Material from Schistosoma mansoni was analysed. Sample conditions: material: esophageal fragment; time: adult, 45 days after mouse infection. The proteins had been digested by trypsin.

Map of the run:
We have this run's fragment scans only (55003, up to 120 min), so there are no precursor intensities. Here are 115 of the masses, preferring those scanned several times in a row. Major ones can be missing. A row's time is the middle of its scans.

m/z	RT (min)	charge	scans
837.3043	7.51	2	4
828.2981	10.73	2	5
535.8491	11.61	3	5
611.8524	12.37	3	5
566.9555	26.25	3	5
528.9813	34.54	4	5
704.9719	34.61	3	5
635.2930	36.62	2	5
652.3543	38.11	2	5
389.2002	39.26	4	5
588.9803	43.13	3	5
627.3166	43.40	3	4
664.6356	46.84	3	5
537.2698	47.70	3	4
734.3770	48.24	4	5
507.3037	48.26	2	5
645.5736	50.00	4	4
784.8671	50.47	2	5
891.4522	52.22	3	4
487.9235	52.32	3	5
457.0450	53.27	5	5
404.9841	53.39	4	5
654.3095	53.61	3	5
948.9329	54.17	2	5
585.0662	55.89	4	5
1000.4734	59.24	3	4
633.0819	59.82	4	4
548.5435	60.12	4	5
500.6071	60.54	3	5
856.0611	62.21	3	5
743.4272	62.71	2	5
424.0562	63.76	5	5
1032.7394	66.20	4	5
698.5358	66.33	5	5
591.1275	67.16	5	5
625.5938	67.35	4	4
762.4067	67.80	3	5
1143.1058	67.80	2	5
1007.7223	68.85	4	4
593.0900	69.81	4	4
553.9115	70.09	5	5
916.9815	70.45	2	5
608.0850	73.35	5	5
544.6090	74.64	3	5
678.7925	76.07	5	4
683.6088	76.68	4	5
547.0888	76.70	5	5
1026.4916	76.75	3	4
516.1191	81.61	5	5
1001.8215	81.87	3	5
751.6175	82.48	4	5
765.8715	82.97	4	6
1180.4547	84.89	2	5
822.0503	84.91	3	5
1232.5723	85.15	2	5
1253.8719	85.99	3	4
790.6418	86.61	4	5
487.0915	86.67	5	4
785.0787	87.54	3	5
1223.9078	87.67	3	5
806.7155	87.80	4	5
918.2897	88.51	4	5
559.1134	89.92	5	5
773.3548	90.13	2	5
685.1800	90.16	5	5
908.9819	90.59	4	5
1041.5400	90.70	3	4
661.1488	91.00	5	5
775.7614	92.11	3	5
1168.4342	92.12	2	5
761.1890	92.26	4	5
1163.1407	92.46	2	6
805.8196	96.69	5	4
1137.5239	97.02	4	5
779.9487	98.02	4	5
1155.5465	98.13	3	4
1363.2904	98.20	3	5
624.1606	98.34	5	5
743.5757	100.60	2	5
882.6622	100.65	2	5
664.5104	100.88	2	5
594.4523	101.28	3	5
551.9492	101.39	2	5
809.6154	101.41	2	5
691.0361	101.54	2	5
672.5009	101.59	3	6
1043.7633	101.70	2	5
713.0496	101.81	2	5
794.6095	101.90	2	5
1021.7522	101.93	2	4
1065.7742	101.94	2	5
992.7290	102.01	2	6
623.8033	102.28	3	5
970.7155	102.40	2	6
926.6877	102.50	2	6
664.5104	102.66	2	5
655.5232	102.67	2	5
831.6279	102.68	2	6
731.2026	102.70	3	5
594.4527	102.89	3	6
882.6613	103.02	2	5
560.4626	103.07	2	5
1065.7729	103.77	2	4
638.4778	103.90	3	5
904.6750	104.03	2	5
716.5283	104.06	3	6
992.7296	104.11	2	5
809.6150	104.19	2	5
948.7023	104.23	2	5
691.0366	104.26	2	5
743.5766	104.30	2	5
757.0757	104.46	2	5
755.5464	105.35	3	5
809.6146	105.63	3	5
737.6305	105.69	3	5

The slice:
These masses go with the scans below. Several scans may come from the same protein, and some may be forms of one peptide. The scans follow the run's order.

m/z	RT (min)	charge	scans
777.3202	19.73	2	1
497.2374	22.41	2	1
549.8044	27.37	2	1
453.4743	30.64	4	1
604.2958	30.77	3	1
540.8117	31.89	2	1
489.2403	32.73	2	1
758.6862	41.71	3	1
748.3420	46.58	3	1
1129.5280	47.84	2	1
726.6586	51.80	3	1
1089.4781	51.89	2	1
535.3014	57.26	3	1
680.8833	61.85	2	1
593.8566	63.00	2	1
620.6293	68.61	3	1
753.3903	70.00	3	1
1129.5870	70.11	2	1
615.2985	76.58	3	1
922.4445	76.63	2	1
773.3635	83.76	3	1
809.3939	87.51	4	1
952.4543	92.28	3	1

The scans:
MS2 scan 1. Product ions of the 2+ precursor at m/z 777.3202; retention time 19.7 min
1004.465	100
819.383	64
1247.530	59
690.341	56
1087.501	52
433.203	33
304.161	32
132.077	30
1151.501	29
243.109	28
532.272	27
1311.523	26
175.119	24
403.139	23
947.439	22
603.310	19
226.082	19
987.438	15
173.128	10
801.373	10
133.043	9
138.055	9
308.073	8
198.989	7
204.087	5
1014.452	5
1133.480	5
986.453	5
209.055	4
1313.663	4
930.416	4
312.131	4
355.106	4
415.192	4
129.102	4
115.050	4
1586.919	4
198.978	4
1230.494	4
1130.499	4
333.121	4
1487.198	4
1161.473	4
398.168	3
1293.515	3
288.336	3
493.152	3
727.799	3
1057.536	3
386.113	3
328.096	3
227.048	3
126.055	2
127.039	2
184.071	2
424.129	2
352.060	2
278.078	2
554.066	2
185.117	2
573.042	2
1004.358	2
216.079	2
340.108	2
ID: NQC(+57.02)M(+15.99)GQESAVEER [confident]
Fragment assignments:
* 133.043 = imm. C(cam)
* 175.119 = y(1)
* 226.082 = b(2)-NH3
* 243.109 = b(2)
* 304.161 = y(2)
* 308.073 = int C(+57.02)M(+15.99)
* 333.121 = int M(+15.99)GQ
* 386.113 = b(3)-NH3
* 403.139 = b(3)
* 415.192 = y(3)-H2O
* 433.203 = y(3)
* 493.152 = int QC(+57.02)M(+15.99)G
* 532.272 = y(4)
* 603.310 = y(5)
* 690.341 = y(6)
* 801.373 = y(7)-H2O
* 819.383 = y(7)
* 930.416 = y(8)-NH3
* 947.439 = y(8)
* 986.453 = y(9)-H2O
* 987.438 = y(9)-NH3
* 1004.358 = b(9)-H2O
* 1004.465 = y(9)
* 1087.501 = y(10)-CH4SO
* 1133.480 = y(10)-H2O
* 1151.501 = y(10)
* 1247.530 = y(11)-CH4SO
* 1293.515 = y(11)-H2O
* 1311.523 = y(11)

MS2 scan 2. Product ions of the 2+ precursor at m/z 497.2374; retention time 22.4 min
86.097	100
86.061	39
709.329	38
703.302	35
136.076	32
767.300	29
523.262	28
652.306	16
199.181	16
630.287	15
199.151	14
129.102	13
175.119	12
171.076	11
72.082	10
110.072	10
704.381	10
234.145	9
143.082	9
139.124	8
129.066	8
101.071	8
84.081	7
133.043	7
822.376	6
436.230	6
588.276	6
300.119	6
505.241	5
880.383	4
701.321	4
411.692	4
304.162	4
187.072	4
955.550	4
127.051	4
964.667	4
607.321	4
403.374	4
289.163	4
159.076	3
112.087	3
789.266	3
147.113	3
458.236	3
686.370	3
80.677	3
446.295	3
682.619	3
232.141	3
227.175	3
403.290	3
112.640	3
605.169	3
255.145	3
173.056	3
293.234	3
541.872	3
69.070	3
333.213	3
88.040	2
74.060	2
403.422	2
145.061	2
ID: ILDM(+15.99)SENR [confident]
Fragment assignments:
* 86.097 = imm. L/I
* 88.040 = imm. D
* 112.087 = imm. R-NH3
* 175.119 = y(1)
* 199.181 = a(2)
* 227.175 = b(2)
* 289.163 = y(2)
* 505.241 = y(4)
* 588.276 = y(5)-CH4SO
* 703.302 = y(6)-CH4SO
* 767.300 = y(6)
* 880.383 = y(7)

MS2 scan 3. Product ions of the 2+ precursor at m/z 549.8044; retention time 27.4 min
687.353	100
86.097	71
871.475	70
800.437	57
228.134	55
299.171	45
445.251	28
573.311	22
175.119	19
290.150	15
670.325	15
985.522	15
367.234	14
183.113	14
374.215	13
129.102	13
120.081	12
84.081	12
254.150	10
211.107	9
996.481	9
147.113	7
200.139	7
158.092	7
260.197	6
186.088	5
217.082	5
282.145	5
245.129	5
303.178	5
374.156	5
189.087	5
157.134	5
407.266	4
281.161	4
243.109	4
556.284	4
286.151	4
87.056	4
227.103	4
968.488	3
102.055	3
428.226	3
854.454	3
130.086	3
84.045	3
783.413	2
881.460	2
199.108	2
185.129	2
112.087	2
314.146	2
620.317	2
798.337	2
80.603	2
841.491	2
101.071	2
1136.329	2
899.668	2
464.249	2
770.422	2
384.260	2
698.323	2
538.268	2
ID: LNALNQAAQR [confident]
Fragment assignments:
* 84.045 = imm. Q-NH3
* 86.097 = imm. L/I
* 87.056 = imm. N
* 101.071 = imm. Q
* 112.087 = imm. R-NH3
* 157.134 = int AL-CO
* 158.092 = y(1)-NH3
* 175.119 = y(1)
* 185.129 = int AL
* 186.088 = int NA
* 200.139 = a(2)
* 211.107 = b(2)-NH3
* 228.134 = b(2)
* 243.109 = int NQ
* 281.161 = b(3)-H2O
* 282.145 = b(3)-NH3
* 286.151 = y(2)-NH3
* 299.171 = b(3)
* 303.178 = y(2)
* 314.146 = int NQA
* 374.215 = y(3)
* 428.226 = y(4)-NH3
* 445.251 = y(4)
* 556.284 = y(5)-NH3
* 573.311 = y(5)
* 670.325 = y(6)-NH3
* 687.353 = y(6)
* 783.413 = y(7)-NH3
* 800.437 = y(7)
* 854.454 = y(8)-NH3
* 871.475 = y(8)
* 968.488 = y(9)-NH3
* 985.522 = y(9)

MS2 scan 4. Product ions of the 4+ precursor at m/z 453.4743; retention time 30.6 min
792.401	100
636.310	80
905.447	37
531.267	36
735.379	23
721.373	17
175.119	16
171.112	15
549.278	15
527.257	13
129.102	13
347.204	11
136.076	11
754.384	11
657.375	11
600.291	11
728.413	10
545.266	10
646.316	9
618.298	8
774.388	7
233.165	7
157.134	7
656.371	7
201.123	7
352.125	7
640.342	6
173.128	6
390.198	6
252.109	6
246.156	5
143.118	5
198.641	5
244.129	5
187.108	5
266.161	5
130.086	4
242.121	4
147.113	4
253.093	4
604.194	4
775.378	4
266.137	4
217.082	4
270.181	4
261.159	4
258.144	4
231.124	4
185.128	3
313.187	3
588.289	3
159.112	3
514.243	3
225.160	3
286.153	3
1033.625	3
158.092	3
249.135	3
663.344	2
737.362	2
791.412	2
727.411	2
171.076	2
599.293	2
ID: KHDAFETDLNIHNEK [probable]
Fragment assignments:
* 129.102 = y(1)-H2O
* 130.086 = y(1)-NH3
* 147.113 = y(1)
* 249.135 = b(2)-NH3
* 258.144 = y(2)-H2O
* 266.161 = b(2)
* 390.198 = y(3)
* 527.257 = y(4)
* 599.293 = b(5)
* 640.342 = y(5)
* 737.362 = y(6)-NH3
* 754.384 = y(6)

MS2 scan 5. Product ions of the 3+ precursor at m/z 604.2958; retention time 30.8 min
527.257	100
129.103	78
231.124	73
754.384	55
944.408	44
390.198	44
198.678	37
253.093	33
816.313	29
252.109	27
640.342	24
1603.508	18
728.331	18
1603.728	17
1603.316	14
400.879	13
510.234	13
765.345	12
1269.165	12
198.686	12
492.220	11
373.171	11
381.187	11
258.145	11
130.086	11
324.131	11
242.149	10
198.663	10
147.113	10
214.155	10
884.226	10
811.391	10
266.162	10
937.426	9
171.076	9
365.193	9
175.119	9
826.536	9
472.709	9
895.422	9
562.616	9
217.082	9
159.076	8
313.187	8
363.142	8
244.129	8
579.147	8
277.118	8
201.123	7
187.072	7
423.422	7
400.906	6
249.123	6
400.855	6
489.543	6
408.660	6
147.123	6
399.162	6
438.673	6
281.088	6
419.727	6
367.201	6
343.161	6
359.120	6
The same neutral mass as scan 4, at another charge and at about the same time. Recurring here: scan 4's b(2), y(1), y(3), y(4), y(5) and y(6).
ID: KHDAFETDLNIHNEK [confident]
Fragment assignments:
* 129.103 = y(1)-H2O
* 130.086 = y(1)-NH3
* 147.113 = y(1)
* 258.145 = y(2)-H2O
* 266.162 = b(2)
* 324.131 = int HDA
* 343.161 = int DLN
* 365.193 = int NIH
* 373.171 = y(3)-NH3
* 381.187 = b(3)
* 390.198 = y(3)
* 472.709 = b(8)²⁺
* 510.234 = y(4)-NH3
* 527.257 = y(4)
* 640.342 = y(5)
* 728.331 = b(6)
* 754.384 = y(6)
* 944.408 = b(8)

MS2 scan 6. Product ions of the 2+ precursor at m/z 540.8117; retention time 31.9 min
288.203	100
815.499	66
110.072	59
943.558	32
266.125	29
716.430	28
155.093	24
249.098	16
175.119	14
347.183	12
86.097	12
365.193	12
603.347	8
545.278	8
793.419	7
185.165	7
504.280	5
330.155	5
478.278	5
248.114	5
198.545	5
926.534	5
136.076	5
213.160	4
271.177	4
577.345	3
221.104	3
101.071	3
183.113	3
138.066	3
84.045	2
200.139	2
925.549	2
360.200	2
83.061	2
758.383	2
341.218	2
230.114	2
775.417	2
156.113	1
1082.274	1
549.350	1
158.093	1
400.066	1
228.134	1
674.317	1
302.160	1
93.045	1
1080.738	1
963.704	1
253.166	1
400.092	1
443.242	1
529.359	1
ID: HQVLVTDIR [confident]
Fragment assignments:
* 84.045 = imm. Q-NH3
* 86.097 = imm. L/I
* 101.071 = imm. Q
* 110.072 = imm. H
* 158.093 = y(1)-NH3
* 175.119 = y(1)
* 185.165 = int VL-CO
* 200.139 = int QV-CO
* 213.160 = int VL
* 228.134 = int QV
* 248.114 = b(2)-H2O
* 249.098 = b(2)-NH3
* 266.125 = b(2)
* 271.177 = y(2)-NH3
* 288.203 = y(2)
* 341.218 = int QVL
* 347.183 = b(3)-H2O
* 365.193 = b(3)
* 478.278 = b(4)
* 504.280 = y(4)
* 549.350 = a(5)
* 577.345 = b(5)
* 603.347 = y(5)
* 716.430 = y(6)
* 775.417 = b(7)-H2O
* 793.419 = b(7)
* 815.499 = y(7)
* 925.549 = y(8)-H2O
* 926.534 = y(8)-NH3
* 943.558 = y(8)

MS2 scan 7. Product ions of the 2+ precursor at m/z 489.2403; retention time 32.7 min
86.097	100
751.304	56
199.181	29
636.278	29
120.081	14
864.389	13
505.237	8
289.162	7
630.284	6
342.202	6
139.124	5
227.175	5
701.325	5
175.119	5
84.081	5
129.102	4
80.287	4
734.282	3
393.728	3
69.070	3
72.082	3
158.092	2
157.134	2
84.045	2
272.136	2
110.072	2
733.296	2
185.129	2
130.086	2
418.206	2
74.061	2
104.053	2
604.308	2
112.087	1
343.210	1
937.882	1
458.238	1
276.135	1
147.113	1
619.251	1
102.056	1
Compared with scan 2, the neutral mass is about 15.99 Da lighter. Recurring here: scan 2's b(2), y(1), y(2) and y(4). Moved by the same mass: scan 2's y(6) to 751.304, y(7) to 864.389.
ID: ILDMSENR [confident]
Fragment assignments:
* 84.045 = imm. E-H2O
* 86.097 = imm. L/I
* 102.056 = imm. E
* 104.053 = imm. M
* 112.087 = imm. R-NH3
* 158.092 = y(1)-NH3
* 175.119 = y(1)
* 199.181 = a(2)
* 227.175 = b(2)
* 272.136 = y(2)-NH3
* 289.162 = y(2)
* 342.202 = b(3)
* 418.206 = y(3)
* 505.237 = y(4)
* 619.251 = y(5)-NH3
* 636.278 = y(5)
* 733.296 = y(6)-H2O
* 734.282 = y(6)-NH3
* 751.304 = y(6)
* 864.389 = y(7)

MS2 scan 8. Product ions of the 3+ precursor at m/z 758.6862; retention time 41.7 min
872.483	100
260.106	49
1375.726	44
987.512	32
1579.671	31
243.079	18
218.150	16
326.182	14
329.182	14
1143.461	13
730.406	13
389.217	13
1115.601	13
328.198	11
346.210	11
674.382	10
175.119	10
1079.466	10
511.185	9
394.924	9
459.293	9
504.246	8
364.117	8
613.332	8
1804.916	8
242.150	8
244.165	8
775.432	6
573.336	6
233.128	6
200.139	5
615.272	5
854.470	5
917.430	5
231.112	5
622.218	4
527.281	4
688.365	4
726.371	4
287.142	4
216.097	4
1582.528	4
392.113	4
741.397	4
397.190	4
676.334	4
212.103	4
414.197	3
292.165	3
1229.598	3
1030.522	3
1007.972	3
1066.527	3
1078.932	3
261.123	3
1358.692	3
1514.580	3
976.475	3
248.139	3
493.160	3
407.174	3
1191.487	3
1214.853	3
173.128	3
ID: MQFTM(+15.99)DEPYKDPTTNIQAK [confident]
Fragment assignments:
* 200.139 = y(2)-H2O
* 216.097 = int TN
* 218.150 = y(2)
* 233.128 = int PY-CO
* 242.150 = int IQ
* 243.079 = b(2)-NH3
* 260.106 = b(2)
* 261.123 = int PY
* 292.165 = int YK
* 328.198 = y(3)-H2O
* 329.182 = y(3)-NH3
* 346.210 = y(3)
* 364.117 = int TM(+15.99)D
* 389.217 = int PYK
* 392.113 = int M(+15.99)DE
* 407.174 = b(3)
* 414.197 = int PTTN
* 459.293 = y(4)
* 493.160 = int TM(+15.99)DE
* 504.246 = int PYKD
* 511.185 = int FTM(+15.99)D
* 527.281 = int PTTNI
* 573.336 = y(5)
* 674.382 = y(6)
* 688.365 = y(12)²⁺
* 775.432 = y(7)
* 854.470 = y(8)-H2O
* 872.483 = y(8)
* 987.512 = y(9)
* 1007.972 = y(17)²⁺
* 1115.601 = y(10)
* 1358.692 = y(12)-NH3
* 1375.726 = y(12)

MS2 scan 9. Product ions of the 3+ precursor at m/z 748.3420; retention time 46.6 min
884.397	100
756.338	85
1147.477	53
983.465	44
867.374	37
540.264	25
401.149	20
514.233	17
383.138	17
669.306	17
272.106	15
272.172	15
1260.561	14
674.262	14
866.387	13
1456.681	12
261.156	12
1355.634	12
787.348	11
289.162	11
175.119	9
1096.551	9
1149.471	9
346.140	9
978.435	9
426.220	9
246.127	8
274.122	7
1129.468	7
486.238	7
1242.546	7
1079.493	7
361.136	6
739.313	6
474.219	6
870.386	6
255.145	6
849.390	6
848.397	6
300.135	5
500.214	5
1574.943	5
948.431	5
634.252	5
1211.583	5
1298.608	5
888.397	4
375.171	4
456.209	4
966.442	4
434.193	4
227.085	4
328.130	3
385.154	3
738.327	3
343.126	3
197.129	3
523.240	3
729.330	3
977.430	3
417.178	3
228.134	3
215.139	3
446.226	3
ID: C(+39.99)KELC(+57.02)LTGSDLVQSENHNR [likely]
Fragment assignments:
* 175.119 = y(1)
* 197.129 = int LT-H2O
* 215.139 = int LT
* 228.134 = int VQ
* 246.127 = int LC(+57.02)-CO
* 272.106 = b(2)
* 274.122 = int LC(+57.02)
* 289.162 = y(2)
* 361.136 = int TGSD
* 375.171 = int C(+57.02)LT
* 383.138 = b(3)-H2O
* 401.149 = b(3)
* 426.220 = y(3)
* 434.193 = y(7)-NH3²⁺
* 486.238 = a(4)
* 514.233 = b(4)
* 523.240 = y(4)-NH3
* 540.264 = y(4)
* 669.306 = y(5)
* 674.262 = b(5)
* 738.327 = y(6)-H2O
* 739.313 = y(6)-NH3
* 756.338 = y(6)
* 787.348 = b(6)
* 866.387 = y(7)-H2O
* 867.374 = y(7)-NH3
* 870.386 = b(7)-H2O
* 884.397 = y(7)
* 888.397 = b(7)
* 966.442 = y(8)-NH3
* 983.465 = y(8)
* 1096.551 = y(9)
* 1129.468 = b(10)-H2O
* 1147.477 = b(10)
* 1211.583 = y(10)
* 1242.546 = b(11)-H2O
* 1260.561 = b(11)
* 1298.608 = y(11)
* 1355.634 = y(12)
* 1456.681 = y(13)

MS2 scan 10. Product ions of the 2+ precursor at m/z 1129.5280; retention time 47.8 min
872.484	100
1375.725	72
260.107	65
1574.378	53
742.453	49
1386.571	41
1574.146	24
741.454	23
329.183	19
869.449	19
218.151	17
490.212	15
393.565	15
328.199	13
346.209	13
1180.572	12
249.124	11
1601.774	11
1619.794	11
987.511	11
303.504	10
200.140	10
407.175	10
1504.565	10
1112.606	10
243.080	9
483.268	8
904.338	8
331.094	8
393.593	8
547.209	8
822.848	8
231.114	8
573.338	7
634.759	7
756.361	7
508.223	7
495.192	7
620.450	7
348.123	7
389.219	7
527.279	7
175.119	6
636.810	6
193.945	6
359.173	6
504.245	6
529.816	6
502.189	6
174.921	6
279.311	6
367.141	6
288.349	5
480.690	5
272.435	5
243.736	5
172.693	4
Compared with scan 8, this peptide measures about 16.00 Da lighter. Recurring here: scan 8's b(2), b(3), y(2), y(3), y(5), y(8), y(9) and y(12).
ID: MQFTMDEPYKDPTTNIQAK [confident]
Fragment assignments:
* 200.140 = y(2)-H2O
* 218.151 = y(2)
* 231.114 = int FT-H2O
* 243.080 = b(2)-NH3
* 249.124 = int FT
* 260.107 = b(2)
* 328.199 = y(3)-H2O
* 329.183 = y(3)-NH3
* 346.209 = y(3)
* 348.123 = int TMD
* 389.219 = int PYK
* 407.175 = b(3)
* 490.212 = b(4)-H2O
* 495.192 = int FTMD
* 504.245 = int PYKD
* 508.223 = b(4)
* 573.338 = y(5)
* 872.484 = y(8)
* 987.511 = y(9)
* 1375.725 = y(12)
* 1386.571 = b(11)
* 1601.774 = y(14)-H2O
* 1619.794 = y(14)

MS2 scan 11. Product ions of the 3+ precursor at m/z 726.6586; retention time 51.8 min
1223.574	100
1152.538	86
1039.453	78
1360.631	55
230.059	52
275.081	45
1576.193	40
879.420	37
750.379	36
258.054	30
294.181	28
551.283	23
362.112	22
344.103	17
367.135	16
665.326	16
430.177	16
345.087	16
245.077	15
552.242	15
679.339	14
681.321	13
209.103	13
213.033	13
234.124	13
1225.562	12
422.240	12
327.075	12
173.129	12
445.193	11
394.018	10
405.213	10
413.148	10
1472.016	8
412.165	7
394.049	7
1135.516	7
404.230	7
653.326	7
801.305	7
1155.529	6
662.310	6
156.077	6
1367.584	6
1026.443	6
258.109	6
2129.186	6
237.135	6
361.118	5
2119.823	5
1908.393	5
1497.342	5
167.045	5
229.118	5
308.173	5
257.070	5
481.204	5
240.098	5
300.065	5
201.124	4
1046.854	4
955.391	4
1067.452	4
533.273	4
ID: C(+57.02)NSLDEVHALC(+57.02)EAQEQFK [confident]
Fragment assignments:
* 173.129 = int SL-CO
* 201.124 = int SL
* 209.103 = int HA
* 229.118 = int LD
* 237.135 = int VH
* 240.098 = int QE-H2O
* 245.077 = int DE
* 257.070 = b(2)-H2O
* 258.054 = b(2)-NH3
* 258.109 = int QE
* 275.081 = b(2)
* 294.181 = y(2)
* 308.173 = int VHA
* 344.103 = b(3)-H2O
* 345.087 = b(3)-NH3
* 361.118 = int C(+57.02)EA
* 362.112 = b(3)
* 404.230 = y(3)-H2O
* 405.213 = y(3)-NH3
* 422.240 = y(3)
* 445.193 = int SLDE
* 481.204 = int DEVH
* 533.273 = y(4)-H2O
* 551.283 = y(4)
* 662.310 = y(5)-NH3
* 679.339 = y(5)
* 750.379 = y(6)
* 801.305 = b(7)-NH3
* 879.420 = y(7)
* 955.391 = b(8)
* 1039.453 = y(8)
* 1135.516 = y(9)-NH3
* 1152.538 = y(9)
* 1223.574 = y(10)
* 1360.631 = y(11)

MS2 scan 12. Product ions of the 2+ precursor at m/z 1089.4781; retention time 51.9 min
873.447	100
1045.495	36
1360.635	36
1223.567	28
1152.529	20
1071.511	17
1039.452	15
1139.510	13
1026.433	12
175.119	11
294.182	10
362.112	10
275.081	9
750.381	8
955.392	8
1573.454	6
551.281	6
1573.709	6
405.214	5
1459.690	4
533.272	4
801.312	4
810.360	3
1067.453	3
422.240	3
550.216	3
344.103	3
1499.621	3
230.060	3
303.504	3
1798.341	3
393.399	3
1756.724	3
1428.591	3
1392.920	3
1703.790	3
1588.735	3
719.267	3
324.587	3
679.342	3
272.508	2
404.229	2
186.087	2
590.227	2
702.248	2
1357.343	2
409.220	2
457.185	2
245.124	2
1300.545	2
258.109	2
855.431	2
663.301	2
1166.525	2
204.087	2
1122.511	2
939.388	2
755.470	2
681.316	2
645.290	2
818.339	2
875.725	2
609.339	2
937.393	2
The same neutral mass as scan 11, at another charge and at about the same time. Shared peaks include that scan's y(3), y(4), y(5), y(6), y(8), y(9), y(10) and y(11).
ID: C(+57.02)NSLDEVHALC(+57.02)EAQEQFK [probable]
Fragment assignments:
* 258.109 = int QE
* 275.081 = b(2)
* 294.182 = y(2)
* 344.103 = b(3)-H2O
* 362.112 = b(3)
* 404.229 = y(3)-H2O
* 405.214 = y(3)-NH3
* 422.240 = y(3)
* 457.185 = b(4)-H2O
* 533.272 = y(4)-H2O
* 551.281 = y(4)
* 590.227 = b(5)
* 679.342 = y(5)
* 702.248 = b(6)-NH3
* 719.267 = b(6)
* 750.381 = y(6)
* 801.312 = b(7)-NH3
* 818.339 = b(7)
* 937.393 = b(8)-H2O
* 955.392 = b(8)
* 1026.433 = b(9)
* 1039.452 = y(8)
* 1139.510 = b(10)
* 1152.529 = y(9)
* 1223.567 = y(10)
* 1360.635 = y(11)
* 1428.591 = b(12)
* 1459.690 = y(12)
* 1499.621 = b(13)
* 1588.735 = y(13)
* 1703.790 = y(14)
* 1756.724 = b(15)

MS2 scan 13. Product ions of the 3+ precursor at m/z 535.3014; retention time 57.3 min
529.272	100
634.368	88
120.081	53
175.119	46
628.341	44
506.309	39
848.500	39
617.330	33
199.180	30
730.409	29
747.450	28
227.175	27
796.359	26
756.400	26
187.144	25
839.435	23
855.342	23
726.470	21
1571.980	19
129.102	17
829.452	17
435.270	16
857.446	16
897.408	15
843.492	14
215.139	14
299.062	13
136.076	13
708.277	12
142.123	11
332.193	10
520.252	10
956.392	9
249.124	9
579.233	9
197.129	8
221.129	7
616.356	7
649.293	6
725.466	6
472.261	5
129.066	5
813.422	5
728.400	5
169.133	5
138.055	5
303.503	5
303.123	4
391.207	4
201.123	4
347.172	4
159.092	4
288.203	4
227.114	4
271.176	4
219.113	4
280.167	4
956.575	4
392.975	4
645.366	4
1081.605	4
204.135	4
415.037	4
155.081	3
ID: SRLGDVQTLQAFIR [confident]
Fragment assignments:
* 120.081 = imm. F
* 175.119 = y(1)
* 187.144 = int TL-CO
* 197.129 = int TL-H2O
* 215.139 = int TL
* 219.113 = int AF
* 227.114 = b(2)-NH3
* 271.176 = y(2)-NH3
* 288.203 = y(2)
* 347.172 = int QAF
* 435.270 = y(3)
* 506.309 = y(4)
* 529.272 = b(5)
* 628.341 = b(6)
* 634.368 = y(5)
* 728.400 = a(7)
* 747.450 = y(6)
* 756.400 = b(7)
* 829.452 = a(8)
* 839.435 = b(8)-H2O
* 848.500 = y(7)
* 857.446 = b(8)
Probably co-isolated: ILILGLDGAGK (2+, m/z 535.33): y(2) 204.135, b(2) 227.175, y(4) 332.193, y(8) 730.409, y(9) 843.492, y(10) 956.575

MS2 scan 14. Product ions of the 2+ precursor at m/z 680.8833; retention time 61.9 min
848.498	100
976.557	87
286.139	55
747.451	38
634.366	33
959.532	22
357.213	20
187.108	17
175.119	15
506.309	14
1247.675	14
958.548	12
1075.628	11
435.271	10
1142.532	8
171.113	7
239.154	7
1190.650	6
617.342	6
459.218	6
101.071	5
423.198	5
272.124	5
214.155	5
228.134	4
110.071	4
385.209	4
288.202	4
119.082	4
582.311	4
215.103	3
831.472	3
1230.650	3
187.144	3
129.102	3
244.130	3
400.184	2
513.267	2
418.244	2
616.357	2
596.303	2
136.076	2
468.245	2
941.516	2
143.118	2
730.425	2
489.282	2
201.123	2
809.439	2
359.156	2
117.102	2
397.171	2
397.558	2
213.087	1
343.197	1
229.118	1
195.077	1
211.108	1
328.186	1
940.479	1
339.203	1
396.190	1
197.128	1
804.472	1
Against scan 13, this peptide measures about 243.13 Da lighter. The peaks in common include scan 13's y(1), y(2), y(3), y(4), y(5), y(6) and y(7). Moved by the same mass: that scan's b(5) to 286.139 (b(3) here), b(6) to 385.209 (b(4) here), b(7) to 513.267 (b(5) here).
ID: LGDVQTLQAFIR [confident]
Fragment assignments:
* 101.071 = imm. Q
* 143.118 = a(2)
* 171.113 = b(2)
* 175.119 = y(1)
* 187.108 = int DV-CO
* 215.103 = int DV
* 228.134 = int VQ
* 272.124 = int GDV
* 286.139 = b(3)
* 288.202 = y(2)
* 343.197 = int QTL
* 357.213 = a(4)
* 385.209 = b(4)
* 400.184 = int GDVQ
* 418.244 = y(3)-NH3
* 435.271 = y(3)
* 489.282 = y(4)-NH3
* 506.309 = y(4)
* 513.267 = b(5)
* 596.303 = b(6)-H2O
* 617.342 = y(5)-NH3
* 634.366 = y(5)
* 730.425 = y(6)-NH3
* 747.451 = y(6)
* 831.472 = y(7)-NH3
* 848.498 = y(7)
* 958.548 = y(8)-H2O
* 959.532 = y(8)-NH3
* 976.557 = y(8)
* 1075.628 = y(9)
* 1190.650 = y(10)
* 1230.650 = y(11)-NH3
* 1247.675 = y(11)

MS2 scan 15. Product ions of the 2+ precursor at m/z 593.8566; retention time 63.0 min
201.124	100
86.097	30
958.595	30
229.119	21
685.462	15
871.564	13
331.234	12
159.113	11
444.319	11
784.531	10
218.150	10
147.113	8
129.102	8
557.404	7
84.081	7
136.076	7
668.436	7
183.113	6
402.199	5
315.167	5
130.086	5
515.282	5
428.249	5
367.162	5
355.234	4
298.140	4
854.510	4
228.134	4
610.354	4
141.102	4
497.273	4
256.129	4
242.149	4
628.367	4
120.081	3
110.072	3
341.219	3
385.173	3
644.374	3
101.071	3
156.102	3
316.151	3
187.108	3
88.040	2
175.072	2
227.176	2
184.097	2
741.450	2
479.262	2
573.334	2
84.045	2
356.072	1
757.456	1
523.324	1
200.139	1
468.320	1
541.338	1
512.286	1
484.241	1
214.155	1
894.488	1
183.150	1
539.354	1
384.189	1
ID: DLSSVQILLAK [confident]
Fragment assignments:
* 84.045 = imm. Q-NH3
* 84.081 = imm. K-NH3
* 86.097 = imm. L/I
* 88.040 = a(1)
* 101.071 = imm. Q
* 129.102 = y(1)-H2O
* 130.086 = y(1)-NH3
* 147.113 = y(1)
* 159.113 = int SV-CO
* 175.072 = int SS
* 187.108 = int SV
* 200.139 = y(2)-H2O
* 201.124 = a(2)
* 214.155 = int QI-CO
* 218.150 = y(2)
* 227.176 = int IL
* 228.134 = int VQ
* 229.119 = b(2)
* 242.149 = int QI
* 298.140 = b(3)-H2O
* 315.167 = int SVQ
* 316.151 = b(3)
* 331.234 = y(3)
* 341.219 = int VQI
* 355.234 = int QIL
* 385.173 = b(4)-H2O
* 402.199 = int SSVQ
* 428.249 = int SVQI
* 444.319 = y(4)
* 468.320 = int QILL
* 484.241 = b(5)-H2O
* 557.404 = y(5)
* 668.436 = y(6)-NH3
* 685.462 = y(6)
* 784.531 = y(7)
* 871.564 = y(8)
* 958.595 = y(9)
Probably co-isolated: GLYPLAAIVDR (2+, m/z 594.34): y(5) 573.334, y(6) 644.374, y(7) 757.456, y(8) 854.510

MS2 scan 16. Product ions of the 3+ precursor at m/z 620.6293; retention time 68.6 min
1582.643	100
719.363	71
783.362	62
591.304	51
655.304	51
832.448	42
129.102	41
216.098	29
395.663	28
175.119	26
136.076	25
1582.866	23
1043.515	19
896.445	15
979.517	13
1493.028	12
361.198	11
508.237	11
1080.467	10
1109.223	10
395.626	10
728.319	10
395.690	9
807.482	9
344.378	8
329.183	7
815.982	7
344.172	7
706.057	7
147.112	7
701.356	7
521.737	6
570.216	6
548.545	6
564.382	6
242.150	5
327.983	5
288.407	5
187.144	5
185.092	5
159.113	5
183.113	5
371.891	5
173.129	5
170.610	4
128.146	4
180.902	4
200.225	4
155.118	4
ID: TNLTDNSAFLQFM(+15.99)WR [confident]
Fragment assignments:
* 175.119 = y(1)
* 216.098 = b(2)
* 329.183 = b(3)
* 344.172 = y(2)-NH3
* 361.198 = y(2)
* 508.237 = y(3)
* 591.304 = y(4)-CH4SO
* 655.304 = y(4)
* 719.363 = y(5)-CH4SO
* 728.319 = b(7)-H2O
* 783.362 = y(5)
* 832.448 = y(6)-CH4SO
* 896.445 = y(6)
* 979.517 = y(7)-CH4SO
* 1043.515 = y(7)

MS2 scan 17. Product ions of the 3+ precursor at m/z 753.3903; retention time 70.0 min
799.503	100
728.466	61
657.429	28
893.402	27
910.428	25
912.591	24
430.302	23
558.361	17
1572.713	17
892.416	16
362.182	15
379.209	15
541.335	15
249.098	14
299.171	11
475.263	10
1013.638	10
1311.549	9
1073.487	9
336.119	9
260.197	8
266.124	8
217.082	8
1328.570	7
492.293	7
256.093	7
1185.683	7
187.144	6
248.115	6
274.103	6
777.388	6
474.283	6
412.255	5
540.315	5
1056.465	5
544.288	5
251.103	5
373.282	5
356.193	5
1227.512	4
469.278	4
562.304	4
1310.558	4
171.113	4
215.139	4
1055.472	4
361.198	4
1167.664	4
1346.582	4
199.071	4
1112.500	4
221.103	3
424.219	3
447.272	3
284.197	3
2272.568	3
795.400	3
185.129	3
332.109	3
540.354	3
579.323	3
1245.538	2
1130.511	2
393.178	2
ID: QHLLSSEDYGDTLAAVQGLLK [confident]
Fragment assignments:
* 171.113 = int AV
* 185.129 = int LA
* 187.144 = y(3)²⁺
* 199.071 = int SE-H2O
* 215.139 = int TL
* 217.082 = int SE
* 248.115 = b(2)-H2O
* 249.098 = b(2)-NH3
* 256.093 = int GDT-H2O
* 260.197 = y(2)
* 266.124 = b(2)
* 274.103 = int GDT
* 284.197 = int GLL
* 299.171 = int AVQ
* 332.109 = int SED
* 336.119 = int DYG
* 356.193 = int AVQG
* 361.198 = b(3)-H2O
* 362.182 = b(3)-NH3
* 373.282 = y(3)
* 379.209 = b(3)
* 412.255 = int QGLL
* 430.302 = y(4)
* 474.283 = b(4)-H2O
* 475.263 = b(4)-NH3
* 492.293 = b(4)
* 541.335 = y(5)-NH3
* 558.361 = y(5)
* 562.304 = b(5)-NH3
* 579.323 = b(5)
* 657.429 = y(6)
* 728.466 = y(7)
* 777.388 = b(7)-H2O
* 795.400 = b(7)
* 799.503 = y(8)
* 892.416 = b(8)-H2O
* 893.402 = b(8)-NH3
* 910.428 = b(8)
* 912.591 = y(9)
* 1013.638 = y(10)
* 1055.472 = b(9)-H2O
* 1056.465 = b(9)-NH3
* 1073.487 = b(9)
* 1112.500 = b(10)-H2O
* 1130.511 = b(10)
* 1167.664 = y(12)-H2O
* 1185.683 = y(12)
* 1245.538 = b(11)
* 1328.570 = b(12)-H2O
* 1346.582 = b(12)

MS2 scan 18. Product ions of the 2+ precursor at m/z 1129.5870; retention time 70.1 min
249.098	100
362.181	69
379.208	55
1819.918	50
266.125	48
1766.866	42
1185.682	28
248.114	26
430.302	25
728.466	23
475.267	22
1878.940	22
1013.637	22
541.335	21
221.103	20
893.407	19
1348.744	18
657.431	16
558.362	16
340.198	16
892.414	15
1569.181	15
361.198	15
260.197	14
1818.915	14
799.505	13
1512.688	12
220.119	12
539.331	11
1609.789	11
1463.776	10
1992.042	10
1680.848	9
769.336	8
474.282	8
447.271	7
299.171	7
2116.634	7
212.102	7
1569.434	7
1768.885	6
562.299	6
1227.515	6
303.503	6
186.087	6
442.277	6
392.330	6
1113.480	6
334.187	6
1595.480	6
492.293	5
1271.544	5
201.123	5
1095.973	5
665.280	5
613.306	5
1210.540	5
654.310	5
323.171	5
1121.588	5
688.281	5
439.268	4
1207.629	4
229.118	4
Same neutral mass as scan 17, at another charge and at about the same time. Recurring here: scan 17's y(2), y(4), y(5), y(6), y(7), y(8), y(10) and y(12).
ID: QHLLSSEDYGDTLAAVQGLLK [confident]
Fragment assignments:
* 186.087 = int QG
* 201.123 = int LS
* 248.114 = b(2)-H2O
* 249.098 = b(2)-NH3
* 260.197 = y(2)
* 266.125 = b(2)
* 299.171 = int AVQ
* 361.198 = b(3)-H2O
* 362.181 = b(3)-NH3
* 379.208 = b(3)
* 430.302 = y(4)
* 474.282 = b(4)-H2O
* 475.267 = b(4)-NH3
* 492.293 = b(4)
* 541.335 = y(5)-NH3
* 558.362 = y(5)
* 562.299 = b(5)-NH3
* 657.431 = y(6)
* 665.280 = b(12)-NH3²⁺
* 728.466 = y(7)
* 799.505 = y(8)
* 892.414 = b(8)-H2O
* 893.407 = b(8)-NH3
* 1013.637 = y(10)
* 1113.480 = b(10)-NH3
* 1185.682 = y(12)
* 1227.515 = b(11)-H2O
* 1348.744 = y(13)
* 1463.776 = y(14)
* 1512.688 = b(14)-H2O
* 1766.866 = y(17)

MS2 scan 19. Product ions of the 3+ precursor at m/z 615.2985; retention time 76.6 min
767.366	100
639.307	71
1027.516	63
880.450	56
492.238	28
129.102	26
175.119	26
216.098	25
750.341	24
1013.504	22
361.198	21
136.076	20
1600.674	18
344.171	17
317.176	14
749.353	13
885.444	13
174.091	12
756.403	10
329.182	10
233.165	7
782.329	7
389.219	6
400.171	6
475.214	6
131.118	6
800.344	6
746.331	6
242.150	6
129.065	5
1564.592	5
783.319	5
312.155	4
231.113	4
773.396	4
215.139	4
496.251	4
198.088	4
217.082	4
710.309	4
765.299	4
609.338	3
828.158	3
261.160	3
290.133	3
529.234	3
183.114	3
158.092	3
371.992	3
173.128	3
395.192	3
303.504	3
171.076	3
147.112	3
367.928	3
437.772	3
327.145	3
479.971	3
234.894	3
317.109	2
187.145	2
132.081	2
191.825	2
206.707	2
Relative to scan 16, this peptide measures about 15.99 Da lighter. The peaks in common include scan 16's b(2), b(3), y(1) and y(2). Shifted by that mass: scan 16's y(3) to 492.238, y(4) to 639.307, y(5) to 767.366, y(6) to 880.450, y(7) to 1027.516.
ID: TNLTDNSAFLQFMWR [confident]
Fragment assignments:
* 158.092 = y(1)-NH3
* 175.119 = y(1)
* 187.145 = int LT-CO
* 198.088 = b(2)-H2O
* 215.139 = int LT
* 216.098 = b(2)
* 217.082 = int TD
* 233.165 = int FL-CO
* 242.150 = int LQ
* 261.160 = int FL
* 312.155 = b(3)-NH3
* 317.109 = int DNS
* 329.182 = b(3)
* 344.171 = y(2)-NH3
* 361.198 = y(2)
* 389.219 = int FLQ
* 475.214 = y(3)-NH3
* 492.238 = y(3)
* 639.307 = y(4)
* 746.331 = b(7)
* 749.353 = y(12)-H2O²⁺
* 750.341 = y(5)-NH3
* 767.366 = y(5)
* 800.344 = b(8)-NH3
* 880.450 = y(6)
* 1027.516 = y(7)

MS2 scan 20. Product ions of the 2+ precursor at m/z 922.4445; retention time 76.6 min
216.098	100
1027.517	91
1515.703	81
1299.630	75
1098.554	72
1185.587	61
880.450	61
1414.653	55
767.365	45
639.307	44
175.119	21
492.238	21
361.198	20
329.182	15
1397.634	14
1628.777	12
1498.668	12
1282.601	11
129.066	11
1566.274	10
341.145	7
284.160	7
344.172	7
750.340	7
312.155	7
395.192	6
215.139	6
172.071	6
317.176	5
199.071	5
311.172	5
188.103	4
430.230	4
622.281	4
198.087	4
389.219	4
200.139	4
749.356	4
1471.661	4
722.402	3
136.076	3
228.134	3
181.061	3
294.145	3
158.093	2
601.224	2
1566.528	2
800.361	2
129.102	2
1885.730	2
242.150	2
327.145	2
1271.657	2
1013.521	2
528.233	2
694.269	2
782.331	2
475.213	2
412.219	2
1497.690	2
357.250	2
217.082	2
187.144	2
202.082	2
The same neutral mass as scan 19, in a different charge state and at about the same time. The peaks in common include scan 19's b(3), y(1), y(2), y(3), y(4), y(5), y(6) and y(7).
ID: TNLTDNSAFLQFMWR [confident]
Fragment assignments:
* 158.093 = y(1)-NH3
* 175.119 = y(1)
* 187.144 = int LT-CO
* 188.103 = a(2)
* 198.087 = b(2)-H2O
* 199.071 = b(2)-NH3
* 200.139 = int NL-CO
* 202.082 = int NS
* 215.139 = int LT
* 216.098 = b(2)
* 217.082 = int TD
* 228.134 = int NL
* 242.150 = int LQ
* 311.172 = b(3)-H2O
* 312.155 = b(3)-NH3
* 329.182 = b(3)
* 344.172 = y(2)-NH3
* 361.198 = y(2)
* 389.219 = int FLQ
* 412.219 = b(4)-H2O
* 430.230 = b(4)
* 475.213 = y(3)-NH3
* 492.238 = y(3)
* 528.233 = b(5)-NH3
* 622.281 = y(4)-NH3
* 639.307 = y(4)
* 749.356 = y(12)-H2O²⁺
* 750.340 = y(5)-NH3
* 767.365 = y(5)
* 880.450 = y(6)
* 1027.517 = y(7)
* 1098.554 = y(8)
* 1185.587 = y(9)
* 1282.601 = y(10)-NH3
* 1299.630 = y(10)
* 1397.634 = y(11)-NH3
* 1414.653 = y(11)
* 1497.690 = y(12)-H2O
* 1498.668 = y(12)-NH3
* 1515.703 = y(12)
* 1628.777 = y(13)

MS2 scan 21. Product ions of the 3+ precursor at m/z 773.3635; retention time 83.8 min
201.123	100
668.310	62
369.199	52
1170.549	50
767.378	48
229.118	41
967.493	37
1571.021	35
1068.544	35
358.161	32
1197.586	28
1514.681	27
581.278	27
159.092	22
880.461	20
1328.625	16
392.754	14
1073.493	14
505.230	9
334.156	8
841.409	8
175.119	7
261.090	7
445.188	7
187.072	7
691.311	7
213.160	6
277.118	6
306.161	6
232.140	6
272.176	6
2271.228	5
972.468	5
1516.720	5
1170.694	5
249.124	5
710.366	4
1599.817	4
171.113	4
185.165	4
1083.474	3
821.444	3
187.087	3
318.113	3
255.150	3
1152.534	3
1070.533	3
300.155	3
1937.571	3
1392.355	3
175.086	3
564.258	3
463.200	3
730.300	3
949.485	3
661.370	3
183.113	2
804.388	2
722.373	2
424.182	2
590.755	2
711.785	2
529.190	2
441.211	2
ID: DIEFWLGEMETSLVSPDHGR [confident]
Fragment assignments:
* 159.092 = imm. W
* 171.113 = int LG
* 175.119 = y(1)
* 187.072 = int GE
* 201.123 = a(2)
* 229.118 = b(2)
* 232.140 = y(2)
* 249.124 = int EF-CO
* 261.090 = int EM
* 277.118 = int EF
* 300.155 = int LGE
* 306.161 = int FW-CO
* 318.113 = int GEM
* 334.156 = int FW
* 358.161 = b(3)
* 369.199 = y(3)
* 445.188 = int EFW-H2O
* 463.200 = int EFW
* 505.230 = b(4)
* 581.278 = y(5)
* 668.310 = y(6)
* 691.311 = b(5)
* 767.378 = y(7)
* 804.388 = b(6)
* 880.461 = y(8)
* 949.485 = y(9)-H2O
* 967.493 = y(9)
* 1068.544 = y(10)
* 1197.586 = y(11)
* 1328.625 = y(12)
* 1514.681 = y(14)
Probably co-isolated: IVLGPEELTVVPTMMYC(+57.02)VIR (3+, m/z 774.08): b(2) 213.160, y(5) 710.366, y(6) 841.409, y(8) 1073.493, y(9) 1170.549

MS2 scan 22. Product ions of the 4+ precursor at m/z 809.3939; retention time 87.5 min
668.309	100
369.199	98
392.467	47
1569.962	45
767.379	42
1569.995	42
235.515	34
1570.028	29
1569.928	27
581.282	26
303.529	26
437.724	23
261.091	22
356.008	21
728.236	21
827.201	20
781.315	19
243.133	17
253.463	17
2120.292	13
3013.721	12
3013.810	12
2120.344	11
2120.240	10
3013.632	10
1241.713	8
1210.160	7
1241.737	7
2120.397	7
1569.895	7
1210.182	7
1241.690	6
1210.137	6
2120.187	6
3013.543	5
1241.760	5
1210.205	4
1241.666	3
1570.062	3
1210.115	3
Against scan 21, this peptide measures about 916.48 Da heavier. Recurring here: scan 21's y(3), y(5), y(6) and y(7).
ID: QAAYNAGIKDIEFWLGEMETSLVSPDHGR [possible]
Fragment assignments:
* 369.199 = y(3)
* 581.282 = y(5)
* 668.309 = y(6)
* 767.379 = y(7)

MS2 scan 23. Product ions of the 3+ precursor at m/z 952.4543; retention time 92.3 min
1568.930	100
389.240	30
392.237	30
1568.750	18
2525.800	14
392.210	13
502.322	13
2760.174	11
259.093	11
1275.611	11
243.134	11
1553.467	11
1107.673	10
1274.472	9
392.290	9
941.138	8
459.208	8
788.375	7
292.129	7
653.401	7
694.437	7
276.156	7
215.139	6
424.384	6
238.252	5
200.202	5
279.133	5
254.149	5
ID: LEESLAYQDFIDGVEEEEAWILEK [probable]
Fragment assignments:
* 215.139 = a(2)
* 243.134 = b(2)
* 276.156 = y(2)
* 389.240 = y(3)
* 459.208 = b(4)
* 502.322 = y(4)
* 788.375 = b(7)-H2O
* 1275.611 = y(10)

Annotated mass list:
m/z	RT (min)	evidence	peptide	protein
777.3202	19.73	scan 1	NQC(+57.02)M(+15.99)GQESAVEER	Spectrin alpha chain (A0A5K4F8H0)
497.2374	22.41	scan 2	ILDM(+15.99)SENR	Spectrin alpha chain (A0A5K4F8H0)
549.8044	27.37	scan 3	LNALNQAAQR	Spectrin alpha chain (A0A5K4F8H0)
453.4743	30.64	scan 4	KHDAFETDLNIHNEK	Spectrin alpha chain (A0A5K4F8H0)
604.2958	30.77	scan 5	KHDAFETDLNIHNEK	Spectrin alpha chain (A0A5K4F8H0)
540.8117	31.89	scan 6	HQVLVTDIR	Spectrin alpha chain (A0A5K4F8H0)
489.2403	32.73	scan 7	ILDMSENR	Spectrin alpha chain (A0A5K4F8H0)
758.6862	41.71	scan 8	MQFTM(+15.99)DEPYKDPTTNIQAK	Spectrin alpha chain (A0A5K4F8H0)
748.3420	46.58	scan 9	C(+39.99)KELC(+57.02)LTGSDLVQSENHNR (uncertain)	Spectrin alpha chain (A0A5K4F8H0), if the peptide is right
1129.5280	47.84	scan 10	MQFTMDEPYKDPTTNIQAK	Spectrin alpha chain (A0A5K4F8H0)
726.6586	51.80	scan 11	C(+57.02)NSLDEVHALC(+57.02)EAQEQFK	Spectrin alpha chain (A0A5K4F8H0)
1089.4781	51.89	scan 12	C(+57.02)NSLDEVHALC(+57.02)EAQEQFK	Spectrin alpha chain (A0A5K4F8H0)
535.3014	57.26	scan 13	SRLGDVQTLQAFIR	Spectrin alpha chain (A0A5K4F8H0)
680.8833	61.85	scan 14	LGDVQTLQAFIR	Spectrin alpha chain (A0A5K4F8H0)
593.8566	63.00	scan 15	DLSSVQILLAK	Spectrin alpha chain (A0A5K4F8H0)
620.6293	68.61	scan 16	TNLTDNSAFLQFM(+15.99)WR	Spectrin alpha chain (A0A5K4F8H0)
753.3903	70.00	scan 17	QHLLSSEDYGDTLAAVQGLLK	Spectrin alpha chain (A0A5K4F8H0)
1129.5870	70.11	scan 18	QHLLSSEDYGDTLAAVQGLLK	Spectrin alpha chain (A0A5K4F8H0)
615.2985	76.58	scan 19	TNLTDNSAFLQFMWR	Spectrin alpha chain (A0A5K4F8H0)
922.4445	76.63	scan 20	TNLTDNSAFLQFMWR	Spectrin alpha chain (A0A5K4F8H0)
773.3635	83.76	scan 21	DIEFWLGEMETSLVSPDHGR	Spectrin alpha chain (A0A5K4F8H0)
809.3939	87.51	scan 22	QAAYNAGIKDIEFWLGEMETSLVSPDHGR (uncertain)	Spectrin alpha chain (A0A5K4F8H0), if the peptide is right
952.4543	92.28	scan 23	LEESLAYQDFIDGVEEEEAWILEK	Spectrin alpha chain (A0A5K4F8H0)

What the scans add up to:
- Scans 1, 2, 3, 4, 5, 6, 7, 8, 10, 11, 12, 13, 14, 15, 16, 17, 18, 19, 20, 21 and 23: 14 peptides of Spectrin alpha chain (A0A5K4F8H0). These scans cover residues 1490-1503, 1516-1534, 1566-1578, 1615-1634, 1646-1654, 1695-1702, 1813-1872, 1905-1914, 1917-1931, 1954-1964 and 2067-2084 of its 2413 residues. Scans 9 and 22 may belong here too.